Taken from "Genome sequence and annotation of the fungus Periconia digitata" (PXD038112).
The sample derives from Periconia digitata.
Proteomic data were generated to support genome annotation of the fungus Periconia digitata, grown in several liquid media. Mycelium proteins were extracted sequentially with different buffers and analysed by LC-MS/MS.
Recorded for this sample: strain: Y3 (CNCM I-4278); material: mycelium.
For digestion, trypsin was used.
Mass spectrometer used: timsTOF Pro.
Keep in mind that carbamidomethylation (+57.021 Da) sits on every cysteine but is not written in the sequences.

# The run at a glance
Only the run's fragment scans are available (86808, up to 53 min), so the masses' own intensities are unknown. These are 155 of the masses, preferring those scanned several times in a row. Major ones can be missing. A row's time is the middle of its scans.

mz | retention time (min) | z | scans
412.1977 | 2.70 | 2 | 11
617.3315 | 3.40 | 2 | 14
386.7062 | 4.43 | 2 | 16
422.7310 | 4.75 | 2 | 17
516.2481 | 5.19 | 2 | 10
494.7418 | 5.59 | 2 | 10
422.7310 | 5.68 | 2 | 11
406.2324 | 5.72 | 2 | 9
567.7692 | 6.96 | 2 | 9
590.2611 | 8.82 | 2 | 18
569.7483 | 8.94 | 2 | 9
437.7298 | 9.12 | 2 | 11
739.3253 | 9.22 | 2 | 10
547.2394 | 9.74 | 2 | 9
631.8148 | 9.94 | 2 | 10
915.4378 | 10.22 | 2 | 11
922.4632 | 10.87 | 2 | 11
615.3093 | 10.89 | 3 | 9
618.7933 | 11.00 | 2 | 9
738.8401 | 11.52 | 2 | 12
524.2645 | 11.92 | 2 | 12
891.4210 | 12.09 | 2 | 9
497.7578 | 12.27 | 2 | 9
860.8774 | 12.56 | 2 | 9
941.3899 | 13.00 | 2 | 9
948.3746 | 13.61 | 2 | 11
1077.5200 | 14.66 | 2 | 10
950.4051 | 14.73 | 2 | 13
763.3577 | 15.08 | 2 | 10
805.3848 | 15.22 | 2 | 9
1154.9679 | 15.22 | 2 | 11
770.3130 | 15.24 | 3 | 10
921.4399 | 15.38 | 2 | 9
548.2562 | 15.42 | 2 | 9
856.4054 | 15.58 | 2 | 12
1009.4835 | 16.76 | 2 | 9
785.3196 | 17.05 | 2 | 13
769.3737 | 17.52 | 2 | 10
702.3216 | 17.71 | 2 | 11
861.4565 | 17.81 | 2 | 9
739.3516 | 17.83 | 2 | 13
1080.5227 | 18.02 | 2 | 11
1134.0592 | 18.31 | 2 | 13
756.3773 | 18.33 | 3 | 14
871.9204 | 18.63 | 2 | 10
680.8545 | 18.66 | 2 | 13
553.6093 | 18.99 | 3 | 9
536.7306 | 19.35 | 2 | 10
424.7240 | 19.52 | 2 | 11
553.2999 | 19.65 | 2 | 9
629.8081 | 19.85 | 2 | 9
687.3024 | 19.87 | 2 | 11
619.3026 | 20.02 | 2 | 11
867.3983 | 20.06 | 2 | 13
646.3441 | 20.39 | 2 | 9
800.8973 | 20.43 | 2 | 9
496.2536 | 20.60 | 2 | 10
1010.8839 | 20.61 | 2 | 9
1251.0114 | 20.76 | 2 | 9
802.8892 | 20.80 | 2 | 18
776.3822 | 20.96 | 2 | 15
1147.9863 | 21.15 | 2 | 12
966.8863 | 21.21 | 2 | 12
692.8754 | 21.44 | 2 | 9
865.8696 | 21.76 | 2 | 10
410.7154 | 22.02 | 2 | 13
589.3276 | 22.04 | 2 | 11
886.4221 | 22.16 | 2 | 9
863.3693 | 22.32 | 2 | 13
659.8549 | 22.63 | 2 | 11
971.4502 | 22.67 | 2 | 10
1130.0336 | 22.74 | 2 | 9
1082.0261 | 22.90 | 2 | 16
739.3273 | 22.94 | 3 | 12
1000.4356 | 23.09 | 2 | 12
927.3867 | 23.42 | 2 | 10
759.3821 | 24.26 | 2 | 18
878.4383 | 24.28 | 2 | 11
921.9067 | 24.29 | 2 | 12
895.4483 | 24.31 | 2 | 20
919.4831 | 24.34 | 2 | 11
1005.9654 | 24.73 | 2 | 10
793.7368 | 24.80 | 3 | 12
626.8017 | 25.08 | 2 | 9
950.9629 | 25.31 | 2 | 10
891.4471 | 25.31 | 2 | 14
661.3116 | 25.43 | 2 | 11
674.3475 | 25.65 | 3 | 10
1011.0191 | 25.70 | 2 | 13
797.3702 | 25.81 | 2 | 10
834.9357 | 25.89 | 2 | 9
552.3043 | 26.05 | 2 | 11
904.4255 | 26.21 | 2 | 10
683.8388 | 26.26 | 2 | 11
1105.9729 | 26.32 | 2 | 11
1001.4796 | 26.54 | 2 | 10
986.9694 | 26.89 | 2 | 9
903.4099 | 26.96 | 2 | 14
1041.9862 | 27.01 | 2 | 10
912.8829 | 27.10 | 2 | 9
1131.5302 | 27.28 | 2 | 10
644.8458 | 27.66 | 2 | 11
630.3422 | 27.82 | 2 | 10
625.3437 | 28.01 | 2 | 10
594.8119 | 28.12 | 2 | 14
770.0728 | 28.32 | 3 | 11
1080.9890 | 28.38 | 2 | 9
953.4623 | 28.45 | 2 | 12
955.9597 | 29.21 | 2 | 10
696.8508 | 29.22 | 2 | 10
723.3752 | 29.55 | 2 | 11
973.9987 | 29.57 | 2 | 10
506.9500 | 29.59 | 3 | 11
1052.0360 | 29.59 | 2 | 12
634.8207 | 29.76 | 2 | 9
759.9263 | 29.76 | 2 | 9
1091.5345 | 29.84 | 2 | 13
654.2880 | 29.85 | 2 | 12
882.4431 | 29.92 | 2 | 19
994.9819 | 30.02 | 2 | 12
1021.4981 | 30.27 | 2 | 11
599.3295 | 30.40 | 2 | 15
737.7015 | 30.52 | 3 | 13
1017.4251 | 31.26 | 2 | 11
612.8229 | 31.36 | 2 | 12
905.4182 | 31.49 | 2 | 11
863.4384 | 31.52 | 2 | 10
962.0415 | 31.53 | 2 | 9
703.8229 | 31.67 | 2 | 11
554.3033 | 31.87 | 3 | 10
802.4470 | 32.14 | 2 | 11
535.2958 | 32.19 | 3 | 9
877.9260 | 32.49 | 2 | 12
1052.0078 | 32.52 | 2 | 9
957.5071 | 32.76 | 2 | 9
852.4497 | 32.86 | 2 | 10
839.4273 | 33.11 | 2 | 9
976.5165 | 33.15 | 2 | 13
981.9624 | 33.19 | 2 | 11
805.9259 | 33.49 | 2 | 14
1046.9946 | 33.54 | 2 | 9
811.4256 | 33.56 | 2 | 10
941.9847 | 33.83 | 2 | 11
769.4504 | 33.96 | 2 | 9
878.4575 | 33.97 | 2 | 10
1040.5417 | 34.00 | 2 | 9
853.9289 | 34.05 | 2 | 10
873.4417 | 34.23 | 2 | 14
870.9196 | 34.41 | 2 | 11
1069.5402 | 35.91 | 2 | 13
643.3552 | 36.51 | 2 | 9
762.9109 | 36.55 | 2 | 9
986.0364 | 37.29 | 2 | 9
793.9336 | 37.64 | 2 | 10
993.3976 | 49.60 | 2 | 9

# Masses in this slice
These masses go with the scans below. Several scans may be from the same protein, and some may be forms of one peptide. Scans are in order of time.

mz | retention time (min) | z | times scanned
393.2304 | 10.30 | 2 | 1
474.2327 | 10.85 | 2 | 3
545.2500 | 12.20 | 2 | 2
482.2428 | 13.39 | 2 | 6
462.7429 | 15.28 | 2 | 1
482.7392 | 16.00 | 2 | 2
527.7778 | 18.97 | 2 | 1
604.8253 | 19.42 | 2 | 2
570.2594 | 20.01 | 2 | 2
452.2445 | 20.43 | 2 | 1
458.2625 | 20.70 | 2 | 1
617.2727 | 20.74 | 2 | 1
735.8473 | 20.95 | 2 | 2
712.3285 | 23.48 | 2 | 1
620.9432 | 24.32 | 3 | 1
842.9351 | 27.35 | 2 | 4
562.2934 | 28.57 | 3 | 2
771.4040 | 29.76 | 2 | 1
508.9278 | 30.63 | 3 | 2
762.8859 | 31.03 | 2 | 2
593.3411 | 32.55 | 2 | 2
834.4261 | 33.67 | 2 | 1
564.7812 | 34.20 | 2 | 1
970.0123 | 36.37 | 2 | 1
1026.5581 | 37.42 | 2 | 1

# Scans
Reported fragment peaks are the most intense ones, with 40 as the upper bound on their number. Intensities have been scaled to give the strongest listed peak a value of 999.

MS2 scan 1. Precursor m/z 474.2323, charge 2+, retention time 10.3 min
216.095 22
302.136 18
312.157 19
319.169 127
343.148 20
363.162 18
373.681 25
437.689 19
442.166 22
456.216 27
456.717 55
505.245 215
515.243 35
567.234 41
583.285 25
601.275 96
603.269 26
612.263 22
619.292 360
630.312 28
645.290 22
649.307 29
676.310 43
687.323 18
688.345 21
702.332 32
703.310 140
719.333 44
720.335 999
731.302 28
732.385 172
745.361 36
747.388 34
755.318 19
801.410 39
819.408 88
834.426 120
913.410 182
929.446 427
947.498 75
Putative IDs: {"QVTNWGSR": "very strong"}
Protein: Uncharacterized protein (PDIGIT_LOCUS4131, A0A9W4U867)
Fragment matches: 216.095 (internal TN); 312.157 (b3-17); 319.169 (y3); 505.245 (y4); 601.275 (y5-18); 612.263 (b5-17); 619.292 (y5); 702.332 (y6-18); 703.310 (y6-17); 720.335 (y6); 819.408 (y7)

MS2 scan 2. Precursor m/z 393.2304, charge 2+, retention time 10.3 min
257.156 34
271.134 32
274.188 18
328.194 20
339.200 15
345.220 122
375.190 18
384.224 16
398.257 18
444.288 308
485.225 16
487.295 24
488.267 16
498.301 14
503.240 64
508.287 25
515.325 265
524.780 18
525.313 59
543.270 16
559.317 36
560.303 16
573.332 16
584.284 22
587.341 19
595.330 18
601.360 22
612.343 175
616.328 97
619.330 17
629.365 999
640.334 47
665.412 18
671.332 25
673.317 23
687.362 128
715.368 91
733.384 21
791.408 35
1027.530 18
Putative IDs: {"GVNAVAVR": "strong"}
Protein: Uncharacterized protein (PDIGIT_LOCUS4131, A0A9W4U867)
Fragment matches: 257.156 (y2-17); 271.134 (b3); 274.188 (y2); 328.194 (y3-17); 345.220 (y3); 384.224 (p-18^2+); 444.288 (y4); 498.301 (y5-17); 515.325 (y5); 612.343 (y6-17); 629.365 (y6)

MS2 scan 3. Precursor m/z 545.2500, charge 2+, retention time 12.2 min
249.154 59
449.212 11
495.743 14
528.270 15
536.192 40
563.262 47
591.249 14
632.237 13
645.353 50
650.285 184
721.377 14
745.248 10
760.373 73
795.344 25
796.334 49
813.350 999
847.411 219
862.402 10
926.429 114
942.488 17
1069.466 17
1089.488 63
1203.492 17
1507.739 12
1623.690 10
Putative IDs: {"YIYSNNGMK": "very strong"}
Protein: Uncharacterized protein (PDIGIT_LOCUS4131, A0A9W4U867)
Fragment matches: 249.154 (a2); 449.212 (y4); 650.285 (y6); 813.350 (y7); 926.429 (y8); 1089.488 (p)

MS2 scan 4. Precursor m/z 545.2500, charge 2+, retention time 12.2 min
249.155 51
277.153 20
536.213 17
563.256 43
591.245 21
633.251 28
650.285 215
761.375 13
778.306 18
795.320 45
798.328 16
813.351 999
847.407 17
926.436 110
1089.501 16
Same precursor as scan 3 and at about the same time. Recurring here: scan 3's y6, y7 and y8.
Putative IDs: {"YIYSNNGMK": "very strong"}
Protein: Uncharacterized protein (PDIGIT_LOCUS4131, A0A9W4U867)
Fragment matches: 249.155 (a2); 277.153 (b2); 563.256 (y5); 650.285 (y6); 795.320 (b7-17); 813.351 (y7); 926.436 (y8); 1089.501 (p)

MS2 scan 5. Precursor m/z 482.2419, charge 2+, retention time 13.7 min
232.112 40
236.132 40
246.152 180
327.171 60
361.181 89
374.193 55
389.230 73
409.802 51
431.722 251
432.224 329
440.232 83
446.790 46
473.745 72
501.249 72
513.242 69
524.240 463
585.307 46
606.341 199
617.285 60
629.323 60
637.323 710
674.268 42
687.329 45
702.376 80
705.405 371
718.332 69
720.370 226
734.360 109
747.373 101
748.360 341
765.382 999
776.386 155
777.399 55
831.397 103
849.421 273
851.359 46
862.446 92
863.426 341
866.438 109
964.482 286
Putative IDs: {"TPQLYDAR": "very strong"}
Protein: Kynurenine 3-monooxygenase (BNA4, A0A9W4UI02)
Fragment matches: 246.152 (y2); 327.171 (b3); 361.181 (y3); 374.193 (y6-18^2+); 431.722 (y7^2+); 524.240 (y4); 585.307 (b5-18); 617.285 (internal PQLYD); 637.323 (y5); 718.332 (b6); 747.373 (y6-18); 748.360 (y6-17); 765.382 (y6); 862.446 (y7)

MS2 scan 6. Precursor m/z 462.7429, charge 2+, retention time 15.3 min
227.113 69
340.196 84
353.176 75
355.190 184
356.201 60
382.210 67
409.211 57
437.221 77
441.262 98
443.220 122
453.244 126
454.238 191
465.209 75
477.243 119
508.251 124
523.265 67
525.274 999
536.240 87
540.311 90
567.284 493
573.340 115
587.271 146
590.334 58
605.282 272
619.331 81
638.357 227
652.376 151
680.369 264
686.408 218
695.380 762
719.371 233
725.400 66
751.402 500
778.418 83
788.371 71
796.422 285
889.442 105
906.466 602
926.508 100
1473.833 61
Putative IDs: {"QTGLANLAH": "very strong"}
Protein: Kynurenine 3-monooxygenase (BNA4, A0A9W4UI02)
Fragment matches: 227.113 (y2); 340.196 (y3); 382.210 (b4-18); 453.244 (b5-18); 454.238 (y4); 508.251 (y5-17); 525.274 (y5); 567.284 (b6-18); 638.357 (y6); 680.369 (b7-18); 695.380 (y7); 751.402 (b8-18); 778.418 (y8-18); 796.422 (y8)

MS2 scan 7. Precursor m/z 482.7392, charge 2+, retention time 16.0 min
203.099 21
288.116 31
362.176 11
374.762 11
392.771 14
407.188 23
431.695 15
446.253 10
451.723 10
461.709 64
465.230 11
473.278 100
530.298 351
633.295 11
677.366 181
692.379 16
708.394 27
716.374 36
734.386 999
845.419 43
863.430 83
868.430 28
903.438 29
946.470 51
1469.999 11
Putative IDs: {"TEGFGGAIGR": "very strong"}
Protein: Uncharacterized protein (PDIGIT_LOCUS4131, A0A9W4U867)
Fragment matches: 203.099 (a2); 288.116 (b3); 473.278 (y5); 530.298 (y6); 677.366 (y7); 734.386 (y8); 845.419 (y9-18); 863.430 (y9)

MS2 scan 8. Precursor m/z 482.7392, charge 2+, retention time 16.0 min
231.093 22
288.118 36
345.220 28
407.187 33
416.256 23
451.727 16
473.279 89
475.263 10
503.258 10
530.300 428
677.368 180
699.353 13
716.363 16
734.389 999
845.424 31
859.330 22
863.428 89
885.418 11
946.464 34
The same precursor as scan 7 and at about the same time. Shared peaks include scan 7's b3, y5, y6, y7, y8 and y9.
Putative IDs: {"TEGFGGAIGR": "very strong"}
Protein: Uncharacterized protein (PDIGIT_LOCUS4131, A0A9W4U867)
Fragment matches: 231.093 (b2); 288.118 (b3); 345.220 (y3); 416.256 (y4); 473.279 (y5); 530.300 (y6); 677.368 (y7); 734.389 (y8); 845.424 (y9-18); 863.428 (y9)

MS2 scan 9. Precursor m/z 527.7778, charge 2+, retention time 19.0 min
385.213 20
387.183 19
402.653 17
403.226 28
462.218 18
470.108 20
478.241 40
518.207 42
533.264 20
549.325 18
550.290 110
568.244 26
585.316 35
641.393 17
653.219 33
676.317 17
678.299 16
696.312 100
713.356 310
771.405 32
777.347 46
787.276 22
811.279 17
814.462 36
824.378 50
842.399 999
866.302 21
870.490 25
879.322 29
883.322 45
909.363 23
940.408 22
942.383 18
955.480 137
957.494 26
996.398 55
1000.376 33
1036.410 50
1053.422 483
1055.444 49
Putative IDs: {"VIEYFQQK": "very strong"}
Protein: Kynurenine 3-monooxygenase (BNA4, A0A9W4UI02)
Fragment matches: 385.213 (y3-18); 403.226 (y3); 478.241 (y7^2+); 533.264 (y4-17); 550.290 (y4); 713.356 (y5); 824.378 (y6-18); 842.399 (y6); 955.480 (y7)

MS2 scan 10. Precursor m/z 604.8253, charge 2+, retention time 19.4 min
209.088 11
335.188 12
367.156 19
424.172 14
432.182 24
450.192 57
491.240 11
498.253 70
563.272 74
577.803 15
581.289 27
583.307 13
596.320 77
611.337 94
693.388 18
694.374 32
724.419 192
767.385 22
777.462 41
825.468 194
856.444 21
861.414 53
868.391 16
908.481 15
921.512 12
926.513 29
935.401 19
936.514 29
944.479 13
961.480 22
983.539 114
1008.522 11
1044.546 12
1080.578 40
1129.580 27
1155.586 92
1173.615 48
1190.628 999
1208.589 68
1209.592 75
Putative IDs: {"QPGTTLLYSTK": "very strong"}
Protein: Kynurenine 3-monooxygenase (BNA4, A0A9W4UI02)
Fragment matches: 209.088 (b2-17); 335.188 (y3); 367.156 (b4-17); 498.253 (y4); 581.289 (b6-17); 596.320 (p-17^2+); 611.337 (y5); 693.388 (b7-18); 694.374 (b7-17); 724.419 (y6); 825.468 (y7); 856.444 (b8-18); 926.513 (y8); 944.479 (b9-17); 961.480 (b9); 983.539 (y9); 1080.578 (y10)

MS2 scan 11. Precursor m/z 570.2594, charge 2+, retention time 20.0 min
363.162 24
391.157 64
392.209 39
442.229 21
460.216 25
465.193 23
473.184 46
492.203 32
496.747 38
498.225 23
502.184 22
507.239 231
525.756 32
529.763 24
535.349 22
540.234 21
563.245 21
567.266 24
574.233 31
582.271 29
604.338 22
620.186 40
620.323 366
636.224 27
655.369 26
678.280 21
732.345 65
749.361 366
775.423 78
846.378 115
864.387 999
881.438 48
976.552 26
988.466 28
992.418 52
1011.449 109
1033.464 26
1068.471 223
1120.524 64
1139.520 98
Putative IDs: {"AGFDELDTSGK": "very strong"}
Protein: Kynurenine 3-monooxygenase (BNA4, A0A9W4UI02)
Fragment matches: 363.162 (a4); 391.157 (b4); 392.209 (y4); 473.184 (internal DELD); 502.184 (b5-18); 507.239 (y5); 620.323 (y6); 732.345 (y7-17); 749.361 (y7); 846.378 (y8-18); 864.387 (y8); 1011.449 (y9); 1068.471 (y10)

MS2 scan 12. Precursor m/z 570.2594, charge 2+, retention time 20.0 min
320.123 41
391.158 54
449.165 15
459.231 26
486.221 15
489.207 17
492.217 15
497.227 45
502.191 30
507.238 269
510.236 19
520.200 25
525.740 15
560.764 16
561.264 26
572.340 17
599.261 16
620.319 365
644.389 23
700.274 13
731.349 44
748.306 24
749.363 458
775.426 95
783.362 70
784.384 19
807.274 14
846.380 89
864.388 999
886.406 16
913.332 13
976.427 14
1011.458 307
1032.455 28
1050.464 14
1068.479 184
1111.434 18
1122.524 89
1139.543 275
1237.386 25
The same precursor as scan 11 and at about the same time. Recurring here: that scan's b4, y5, y6, y7, y8, y9 and y10.
Putative IDs: {"AGFDELDTSGK": "very strong"}
Protein: Kynurenine 3-monooxygenase (BNA4, A0A9W4UI02)
Fragment matches: 320.123 (internal GFD); 391.158 (b4); 449.165 (internal GFDE); 497.227 (y9-18^2+); 502.191 (b5-18); 507.238 (y5); 520.200 (b5); 525.740 (y10-18^2+); 620.319 (y6); 731.349 (y7-18); 748.306 (b7); 749.363 (y7); 846.380 (y8-18); 864.388 (y8); 1011.458 (y9); 1050.464 (y10-18); 1068.479 (y10)

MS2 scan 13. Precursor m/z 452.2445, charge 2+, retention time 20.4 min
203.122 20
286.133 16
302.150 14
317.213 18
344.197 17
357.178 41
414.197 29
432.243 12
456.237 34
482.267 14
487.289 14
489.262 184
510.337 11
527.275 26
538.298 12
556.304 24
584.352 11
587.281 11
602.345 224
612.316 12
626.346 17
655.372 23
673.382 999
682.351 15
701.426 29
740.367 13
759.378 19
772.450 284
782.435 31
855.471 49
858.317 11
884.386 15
Putative IDs: {"MVALGDVAK": "very strong"}
Protein: Uncharacterized protein (PDIGIT_LOCUS4131, A0A9W4U867)
Fragment matches: 203.122 (a2); 302.150 (b3); 317.213 (y3); 432.243 (y4); 489.262 (y5); 587.281 (b6); 602.345 (y6); 655.372 (y7-18); 673.382 (y7); 772.450 (y8)

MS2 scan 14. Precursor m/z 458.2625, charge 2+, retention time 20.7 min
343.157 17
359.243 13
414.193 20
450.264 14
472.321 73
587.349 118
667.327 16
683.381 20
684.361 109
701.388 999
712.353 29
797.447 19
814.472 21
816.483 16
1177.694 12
Putative IDs: {"TINDLALR": "very strong"}
Protein: Kynurenine 3-monooxygenase (BNA4, A0A9W4UI02)
Fragment matches: 343.157 (internal IND); 359.243 (y3); 414.193 (internal NDLA); 472.321 (y4); 587.349 (y5); 683.381 (y6-18); 684.361 (y6-17); 701.388 (y6); 797.447 (y7-17); 814.472 (y7)

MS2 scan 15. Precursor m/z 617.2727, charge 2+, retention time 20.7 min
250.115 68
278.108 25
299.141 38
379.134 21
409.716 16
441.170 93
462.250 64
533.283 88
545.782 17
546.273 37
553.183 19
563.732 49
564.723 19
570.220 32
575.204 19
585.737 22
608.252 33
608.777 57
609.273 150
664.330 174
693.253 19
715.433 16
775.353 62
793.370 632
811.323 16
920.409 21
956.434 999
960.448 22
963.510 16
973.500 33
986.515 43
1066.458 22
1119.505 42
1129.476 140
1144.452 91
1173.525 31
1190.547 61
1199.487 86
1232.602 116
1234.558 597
Putative IDs: {"NYYEMATDVK": "very strong"}
Protein: Kynurenine 3-monooxygenase (BNA4, A0A9W4UI02)
Fragment matches: 250.115 (a2); 278.108 (b2); 441.170 (b3); 462.250 (y4); 533.283 (y5); 553.183 (b4-17); 570.220 (b4); 664.330 (y6); 775.353 (y7-18); 793.370 (y7); 956.434 (y8); 1119.505 (y9)

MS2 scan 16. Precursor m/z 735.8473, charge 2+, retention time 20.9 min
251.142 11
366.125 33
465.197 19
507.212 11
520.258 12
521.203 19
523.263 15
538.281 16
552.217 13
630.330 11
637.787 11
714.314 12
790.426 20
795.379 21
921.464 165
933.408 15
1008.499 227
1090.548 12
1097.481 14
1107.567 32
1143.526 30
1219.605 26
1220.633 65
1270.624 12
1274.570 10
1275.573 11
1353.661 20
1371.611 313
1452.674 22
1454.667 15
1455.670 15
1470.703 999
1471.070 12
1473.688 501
Putative IDs: {"VPMGYQQEYIDK": "strong"}
Protein: Kynurenine 3-monooxygenase (BNA4, A0A9W4UI02)
Fragment matches: 538.281 (y4); 637.787 (y10^2+); 795.379 (y6); 933.408 (b8); 1143.526 (y9); 1274.570 (y10); 1275.573 (y10 M+1); 1371.611 (y11)

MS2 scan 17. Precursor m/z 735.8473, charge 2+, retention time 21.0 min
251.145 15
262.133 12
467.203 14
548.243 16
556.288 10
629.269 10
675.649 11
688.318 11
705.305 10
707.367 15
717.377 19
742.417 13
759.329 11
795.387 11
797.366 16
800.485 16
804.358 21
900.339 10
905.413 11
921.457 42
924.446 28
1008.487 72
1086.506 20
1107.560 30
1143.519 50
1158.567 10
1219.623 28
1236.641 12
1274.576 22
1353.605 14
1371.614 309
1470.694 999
The same precursor as scan 16 and at about the same time. Shared peaks include scan 16's y6, y9, y10 and y11.
Putative IDs: {"VPMGYQQEYIDK": "very strong"}
Protein: Kynurenine 3-monooxygenase (BNA4, A0A9W4UI02)
Fragment matches: 262.133 (y2); 548.243 (b5); 629.269 (y10-17^2+); 795.387 (y6); 804.358 (b7); 905.413 (y7-18); 1086.506 (y8); 1143.519 (y9); 1274.576 (y10); 1353.605 (y11-18); 1371.614 (y11)

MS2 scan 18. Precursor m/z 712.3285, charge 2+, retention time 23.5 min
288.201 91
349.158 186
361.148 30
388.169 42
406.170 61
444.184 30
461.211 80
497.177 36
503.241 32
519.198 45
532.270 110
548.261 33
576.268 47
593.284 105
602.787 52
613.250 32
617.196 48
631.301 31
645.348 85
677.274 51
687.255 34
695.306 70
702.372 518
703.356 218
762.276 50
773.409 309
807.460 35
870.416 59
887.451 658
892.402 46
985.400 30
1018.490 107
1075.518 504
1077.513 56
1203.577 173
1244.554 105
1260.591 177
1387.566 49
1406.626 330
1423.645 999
Putative IDs: {"YGQGMNAGLEDIR": "very strong"}
Protein: Kynurenine 3-monooxygenase (BNA4, A0A9W4UI02)
Fragment matches: 288.201 (y2); 406.170 (b4); 519.198 (b5-18); 532.270 (y4); 593.284 (y11-18^2+); 645.348 (y5); 702.372 (y6); 762.276 (b8-17); 773.409 (y7); 870.416 (y8-17); 887.451 (y8); 892.402 (b9); 1018.490 (y9); 1075.518 (y10); 1203.577 (y11); 1260.591 (y12); 1423.645 (p)

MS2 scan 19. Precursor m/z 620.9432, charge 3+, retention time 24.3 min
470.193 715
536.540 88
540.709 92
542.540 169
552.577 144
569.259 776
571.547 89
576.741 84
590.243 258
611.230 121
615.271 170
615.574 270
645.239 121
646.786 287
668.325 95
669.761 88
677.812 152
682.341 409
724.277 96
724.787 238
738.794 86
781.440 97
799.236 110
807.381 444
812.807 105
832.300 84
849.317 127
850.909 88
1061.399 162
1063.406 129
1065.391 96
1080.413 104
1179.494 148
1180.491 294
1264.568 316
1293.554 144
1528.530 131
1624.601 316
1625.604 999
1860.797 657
Putative IDs: {"CSPYHFGSSGVIVGDAAH": "strong"}
Protein: Kynurenine 3-monooxygenase (BNA4, A0A9W4UI02)
Fragment matches: 470.193 (y5); 540.709 (b10^2+); 569.259 (y6); 590.243 (b11^2+); 615.271 (p-17^3+); 645.239 (b5); 646.786 (b12^2+); 668.325 (y14-18^2+); 682.341 (y7); 807.381 (y16^2+); 849.317 (b7); 850.909 (y17^2+); 1080.413 (b10); 1179.494 (b11)

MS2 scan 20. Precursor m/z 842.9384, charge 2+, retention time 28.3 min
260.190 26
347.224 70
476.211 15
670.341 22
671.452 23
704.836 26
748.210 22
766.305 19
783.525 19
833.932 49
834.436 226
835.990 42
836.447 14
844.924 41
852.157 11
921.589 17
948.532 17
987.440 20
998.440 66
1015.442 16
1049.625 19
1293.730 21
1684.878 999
Putative IDs: {"QYTENEHLPLISIK": "strong"}
Protein: Kynurenine 3-monooxygenase (BNA4, A0A9W4UI02)
Fragment matches: 347.224 (y3); 704.836 (b12-17^2+); 783.525 (y7); 833.932 (p-18^2+); 834.436 (p-17^2+); 998.440 (b8-17); 1015.442 (b8); 1049.625 (y9)

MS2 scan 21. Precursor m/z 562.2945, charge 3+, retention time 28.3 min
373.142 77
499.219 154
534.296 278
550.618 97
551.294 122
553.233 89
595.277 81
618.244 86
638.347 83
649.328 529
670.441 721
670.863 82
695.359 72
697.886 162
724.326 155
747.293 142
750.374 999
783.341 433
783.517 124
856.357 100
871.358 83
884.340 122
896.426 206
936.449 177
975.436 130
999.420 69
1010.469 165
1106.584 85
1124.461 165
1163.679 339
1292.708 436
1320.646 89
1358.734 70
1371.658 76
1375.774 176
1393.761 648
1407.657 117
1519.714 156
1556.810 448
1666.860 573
Putative IDs: {"QYTENEHLPLISIK": "strong"}
Protein: Kynurenine 3-monooxygenase (BNA4, A0A9W4UI02)
Fragment matches: 499.219 (b8-18^2+); 618.244 (b5-18); 638.347 (y11-17^2+); 670.441 (y6); 747.293 (b6-18); 783.517 (y7); 884.340 (b7-18); 1163.679 (y10); 1292.708 (y11); 1320.646 (b11-18); 1375.774 (y12-18); 1393.761 (y12); 1407.657 (b12-18); 1556.810 (y13)

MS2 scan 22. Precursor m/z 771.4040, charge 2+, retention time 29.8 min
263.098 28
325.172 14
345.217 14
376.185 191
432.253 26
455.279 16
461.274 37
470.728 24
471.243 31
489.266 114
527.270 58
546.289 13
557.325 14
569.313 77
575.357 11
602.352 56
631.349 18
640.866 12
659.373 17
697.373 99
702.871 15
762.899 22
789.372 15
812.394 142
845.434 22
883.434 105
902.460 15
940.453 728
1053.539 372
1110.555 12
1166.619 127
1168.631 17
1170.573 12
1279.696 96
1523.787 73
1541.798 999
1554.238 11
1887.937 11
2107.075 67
Putative IDs: {"FDLLIGADGAHSAVR": "very strong"}
Protein: Kynurenine 3-monooxygenase (BNA4, A0A9W4UI02)
Fragment matches: 263.098 (b2); 345.217 (y3); 376.185 (b3); 432.253 (y4); 461.274 (a4); 470.728 (y10^2+); 489.266 (b4); 527.270 (y11^2+); 569.313 (y5); 602.352 (b5); 631.349 (y13-18^2+); 659.373 (b6); 697.373 (y7); 762.899 (p-17^2+); 812.394 (y8); 845.434 (b8); 883.434 (y9); 902.460 (b9); 940.453 (y10); 1053.539 (y11); 1110.555 (b11); 1166.619 (y12); 1279.696 (y13); 1541.798 (p)

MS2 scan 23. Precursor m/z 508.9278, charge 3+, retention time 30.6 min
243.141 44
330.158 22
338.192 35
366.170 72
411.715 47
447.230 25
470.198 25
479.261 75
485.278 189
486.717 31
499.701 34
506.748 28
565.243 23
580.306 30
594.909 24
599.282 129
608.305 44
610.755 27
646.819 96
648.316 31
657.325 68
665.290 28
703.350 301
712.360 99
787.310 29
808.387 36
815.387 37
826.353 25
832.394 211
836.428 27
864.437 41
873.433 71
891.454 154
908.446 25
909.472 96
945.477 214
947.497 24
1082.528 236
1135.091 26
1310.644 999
Putative IDs: {"TLLDHLESMPNVR": "very strong"}
Protein: Kynurenine 3-monooxygenase (BNA4, A0A9W4UI02)
Fragment matches: 243.141 (y4^2+); 338.192 (b6-18^2+); 411.715 (b7^2+); 485.278 (y4); 580.306 (b5); 599.282 (y10^2+); 646.819 (y11-18^2+); 703.350 (y6); 712.360 (y12^2+); 832.394 (y7); 891.454 (b8-18); 909.472 (b8); 945.477 (y8); 1082.528 (y9); 1310.644 (y11)

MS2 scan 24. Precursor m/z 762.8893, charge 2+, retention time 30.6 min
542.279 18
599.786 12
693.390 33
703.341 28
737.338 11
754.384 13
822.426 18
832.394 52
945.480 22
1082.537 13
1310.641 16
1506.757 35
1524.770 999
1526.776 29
The same neutral mass as scan 23, at another charge and at about the same time. Recurring here: scan 23's y7, y8, y9 and y11.
Putative IDs: {"TLLDHLESMPNVR": "strong"}
Protein: Kynurenine 3-monooxygenase (BNA4, A0A9W4UI02)
Fragment matches: 693.390 (b6); 754.384 (p-17^2+); 822.426 (b7); 832.394 (y7); 945.480 (y8); 1082.537 (y9); 1310.641 (y11); 1524.770 (p)

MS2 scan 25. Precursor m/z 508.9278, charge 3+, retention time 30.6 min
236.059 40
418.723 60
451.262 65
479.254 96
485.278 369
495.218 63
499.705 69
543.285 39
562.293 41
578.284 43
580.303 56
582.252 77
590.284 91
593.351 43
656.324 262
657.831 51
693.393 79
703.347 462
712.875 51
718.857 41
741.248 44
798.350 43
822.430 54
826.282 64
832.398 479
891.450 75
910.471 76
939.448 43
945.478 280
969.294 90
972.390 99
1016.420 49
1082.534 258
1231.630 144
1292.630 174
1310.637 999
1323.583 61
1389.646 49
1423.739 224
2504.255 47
The same precursor as scan 23 and at about the same time. Recurring here: that scan's b5, y4, y6, y7, y8, y9 and y11.
Putative IDs: {"TLLDHLESMPNVR": "very strong"}
Protein: Kynurenine 3-monooxygenase (BNA4, A0A9W4UI02)
Fragment matches: 485.278 (y4); 495.218 (internal DHLE); 562.293 (b5-18); 580.303 (b5); 590.284 (y10-18^2+); 693.393 (b6); 703.347 (y6); 822.430 (b7); 832.398 (y7); 891.450 (b8-18); 945.478 (y8); 1082.534 (y9); 1292.630 (y11-18); 1310.637 (y11); 1423.739 (y12)

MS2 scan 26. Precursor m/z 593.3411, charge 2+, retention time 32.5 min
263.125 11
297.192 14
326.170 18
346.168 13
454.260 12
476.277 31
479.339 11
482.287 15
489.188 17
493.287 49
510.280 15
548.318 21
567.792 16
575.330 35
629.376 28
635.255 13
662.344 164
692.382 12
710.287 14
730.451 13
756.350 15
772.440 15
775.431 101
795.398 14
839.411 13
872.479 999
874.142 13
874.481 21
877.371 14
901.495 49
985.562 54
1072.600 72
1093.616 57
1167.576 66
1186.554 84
Putative IDs: {"ISIPIDAITSR": "very strong"}
Protein: PRA1 family protein (PDIGIT_LOCUS14943, A0A9W4UWP3)
Fragment matches: 326.170 (internal PID); 346.168 (y3-17); 476.277 (y4); 493.287 (y9^2+); 662.344 (y6); 775.431 (y7); 872.479 (y8); 985.562 (y9); 1072.600 (y10)

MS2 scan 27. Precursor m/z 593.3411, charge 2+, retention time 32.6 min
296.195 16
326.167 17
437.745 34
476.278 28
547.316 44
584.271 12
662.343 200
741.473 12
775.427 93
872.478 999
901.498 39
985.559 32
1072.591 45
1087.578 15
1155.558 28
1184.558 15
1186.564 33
The same precursor as scan 26 and at about the same time. Shared peaks include that scan's y4, y6, y7, y8, y9 and y10.
Putative IDs: {"ISIPIDAITSR": "very strong"}
Protein: PRA1 family protein (PDIGIT_LOCUS14943, A0A9W4UWP3)
Fragment matches: 296.195 (b3-18); 326.167 (internal PID); 476.278 (y4); 547.316 (y5); 662.343 (y6); 775.427 (y7); 872.478 (y8); 985.559 (y9); 1072.591 (y10)

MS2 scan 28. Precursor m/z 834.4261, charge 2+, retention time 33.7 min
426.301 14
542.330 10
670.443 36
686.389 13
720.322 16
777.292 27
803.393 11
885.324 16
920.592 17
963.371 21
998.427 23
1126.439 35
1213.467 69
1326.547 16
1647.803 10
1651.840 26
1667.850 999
Putative IDs: {"(pyro)-QYTENEHLPLISIK": "weak"}
Protein: Kynurenine 3-monooxygenase (BNA4, A0A9W4UI02), if the peptide is right
Fragment matches: 670.443 (y6); 885.324 (b7); 920.592 (y8); 998.427 (b8)

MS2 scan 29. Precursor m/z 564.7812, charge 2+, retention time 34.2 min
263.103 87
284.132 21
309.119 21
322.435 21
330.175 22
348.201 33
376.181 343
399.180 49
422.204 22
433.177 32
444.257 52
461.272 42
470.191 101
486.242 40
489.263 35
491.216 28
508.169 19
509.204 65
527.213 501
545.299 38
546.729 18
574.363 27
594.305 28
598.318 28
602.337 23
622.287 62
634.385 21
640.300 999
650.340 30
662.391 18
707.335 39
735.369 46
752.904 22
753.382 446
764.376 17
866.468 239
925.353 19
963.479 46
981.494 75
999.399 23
Against scan 22, the neutral mass is about 413.25 Da lighter. The peaks in common include scan 22's b2, b3, b4 and b5. Moved by the same mass: that scan's y7 to 284.132 (y3 here), y9 to 470.191 (y5 here), y10 to 527.213 (y6 here), y11 to 640.300 (y7 here), y12 to 753.382 (y8 here).
Putative IDs: {"FDLLIGADGAH": "very strong"}
Protein: Kynurenine 3-monooxygenase (BNA4, A0A9W4UI02)
Fragment matches: 263.103 (b2); 284.132 (y3); 376.181 (b3); 461.272 (a4); 470.191 (y5); 489.263 (b4); 509.204 (y6-18); 527.213 (y6); 602.337 (b5); 622.287 (y7-18); 640.300 (y7); 735.369 (y8-18); 753.382 (y8); 866.468 (y9); 963.479 (y10-18); 981.494 (y10)

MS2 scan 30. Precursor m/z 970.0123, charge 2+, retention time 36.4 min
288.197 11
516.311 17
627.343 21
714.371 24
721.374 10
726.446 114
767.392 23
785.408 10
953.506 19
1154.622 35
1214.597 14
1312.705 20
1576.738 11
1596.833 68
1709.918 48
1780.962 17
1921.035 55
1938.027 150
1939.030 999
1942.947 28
Putative IDs: {"ASALGGGLSAWNQPIEVIR": "strong"}
Protein: Uncharacterized protein (PDIGIT_LOCUS4131, A0A9W4U867)
Fragment matches: 288.197 (y2); 516.311 (y4); 627.343 (b8); 714.371 (b9); 726.446 (y6); 767.392 (b10-18); 785.408 (b10); 1154.622 (y9); 1312.705 (y11); 1596.833 (y15); 1709.918 (y16); 1780.962 (y17); 1939.030 (p)

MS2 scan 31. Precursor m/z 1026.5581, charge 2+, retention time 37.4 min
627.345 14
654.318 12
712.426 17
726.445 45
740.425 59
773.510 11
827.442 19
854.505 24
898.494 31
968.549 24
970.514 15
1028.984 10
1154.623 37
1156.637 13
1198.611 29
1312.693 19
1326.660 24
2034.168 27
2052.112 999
Against scan 30, this peptide measures about 113.09 Da heavier. Shared peaks include scan 30's y6, y9 and y11. Moved by the same mass: that scan's b8 to 740.425 (b9 here), b10 to 898.494 (b11 here).
Putative IDs: {"IASALGGGLSAWNQPIEVIR": "strong"}
Protein: Uncharacterized protein (PDIGIT_LOCUS4131, A0A9W4U867)
Fragment matches: 627.345 (b8); 712.426 (a9); 726.445 (y6); 740.425 (b9); 854.505 (y7); 898.494 (b11); 968.549 (y8); 1154.623 (y9); 1198.611 (b13); 1312.693 (y11); 1326.660 (b14); 2052.112 (p)

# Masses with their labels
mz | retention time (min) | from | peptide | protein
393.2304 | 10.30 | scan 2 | GVNAVAVR | Uncharacterized protein (A0A9W4U867)
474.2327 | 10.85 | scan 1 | QVTNWGSR | Uncharacterized protein (A0A9W4U867)
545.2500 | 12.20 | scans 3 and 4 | YIYSNNGMK | Uncharacterized protein (A0A9W4U867)
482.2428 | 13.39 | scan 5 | TPQLYDAR | BNA4
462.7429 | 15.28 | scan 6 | QTGLANLAH | BNA4
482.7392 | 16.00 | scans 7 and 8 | TEGFGGAIGR | Uncharacterized protein (A0A9W4U867)
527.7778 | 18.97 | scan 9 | VIEYFQQK | BNA4
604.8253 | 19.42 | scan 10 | QPGTTLLYSTK | BNA4
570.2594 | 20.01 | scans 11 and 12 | AGFDELDTSGK | BNA4
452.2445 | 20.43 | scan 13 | MVALGDVAK | Uncharacterized protein (A0A9W4U867)
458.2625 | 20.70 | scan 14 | TINDLALR | BNA4
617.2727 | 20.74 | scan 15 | NYYEMATDVK | BNA4
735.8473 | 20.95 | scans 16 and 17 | VPMGYQQEYIDK | BNA4
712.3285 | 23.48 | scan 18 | YGQGMNAGLEDIR | BNA4
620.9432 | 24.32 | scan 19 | CSPYHFGSSGVIVGDAAH | BNA4
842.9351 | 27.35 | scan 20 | QYTENEHLPLISIK | BNA4
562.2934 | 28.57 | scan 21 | QYTENEHLPLISIK | BNA4
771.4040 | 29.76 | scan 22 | FDLLIGADGAHSAVR | BNA4
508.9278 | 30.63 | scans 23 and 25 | TLLDHLESMPNVR | BNA4
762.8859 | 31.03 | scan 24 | TLLDHLESMPNVR | BNA4
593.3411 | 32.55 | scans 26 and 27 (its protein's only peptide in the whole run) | ISIPIDAITSR | PRA1 family protein (A0A9W4UWP3) (rests on one peptide)
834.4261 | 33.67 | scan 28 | (pyro)-QYTENEHLPLISIK (uncertain) | BNA4, if the peptide is right
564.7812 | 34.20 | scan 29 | FDLLIGADGAH | BNA4
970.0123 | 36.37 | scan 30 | ASALGGGLSAWNQPIEVIR | Uncharacterized protein (A0A9W4U867)
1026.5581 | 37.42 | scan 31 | IASALGGGLSAWNQPIEVIR | Uncharacterized protein (A0A9W4U867)

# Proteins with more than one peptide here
- Scans 1, 2, 3, 4, 7, 8, 13, 30 and 31: 7 peptides of Uncharacterized protein (PDIGIT_LOCUS4131, A0A9W4U867). These scans cover residues 27-36, 148-163, 193-212, 236-244 and 264-272 of its 287 residues.
- Scans 5, 6, 9, 10, 11, 12, 14, 15, 16, 17, 18, 19, 20, 21, 22, 23, 24, 25 and 29: 14 peptides of Kynurenine 3-monooxygenase (BNA4, A0A9W4UI02). These scans cover residues 39-49, 65-73, 98-105, 120-132, 170-184, 191-202, 253-271, 288-319, 325-337 and 367-384 of its 483 residues. Scan 28 may belong here too.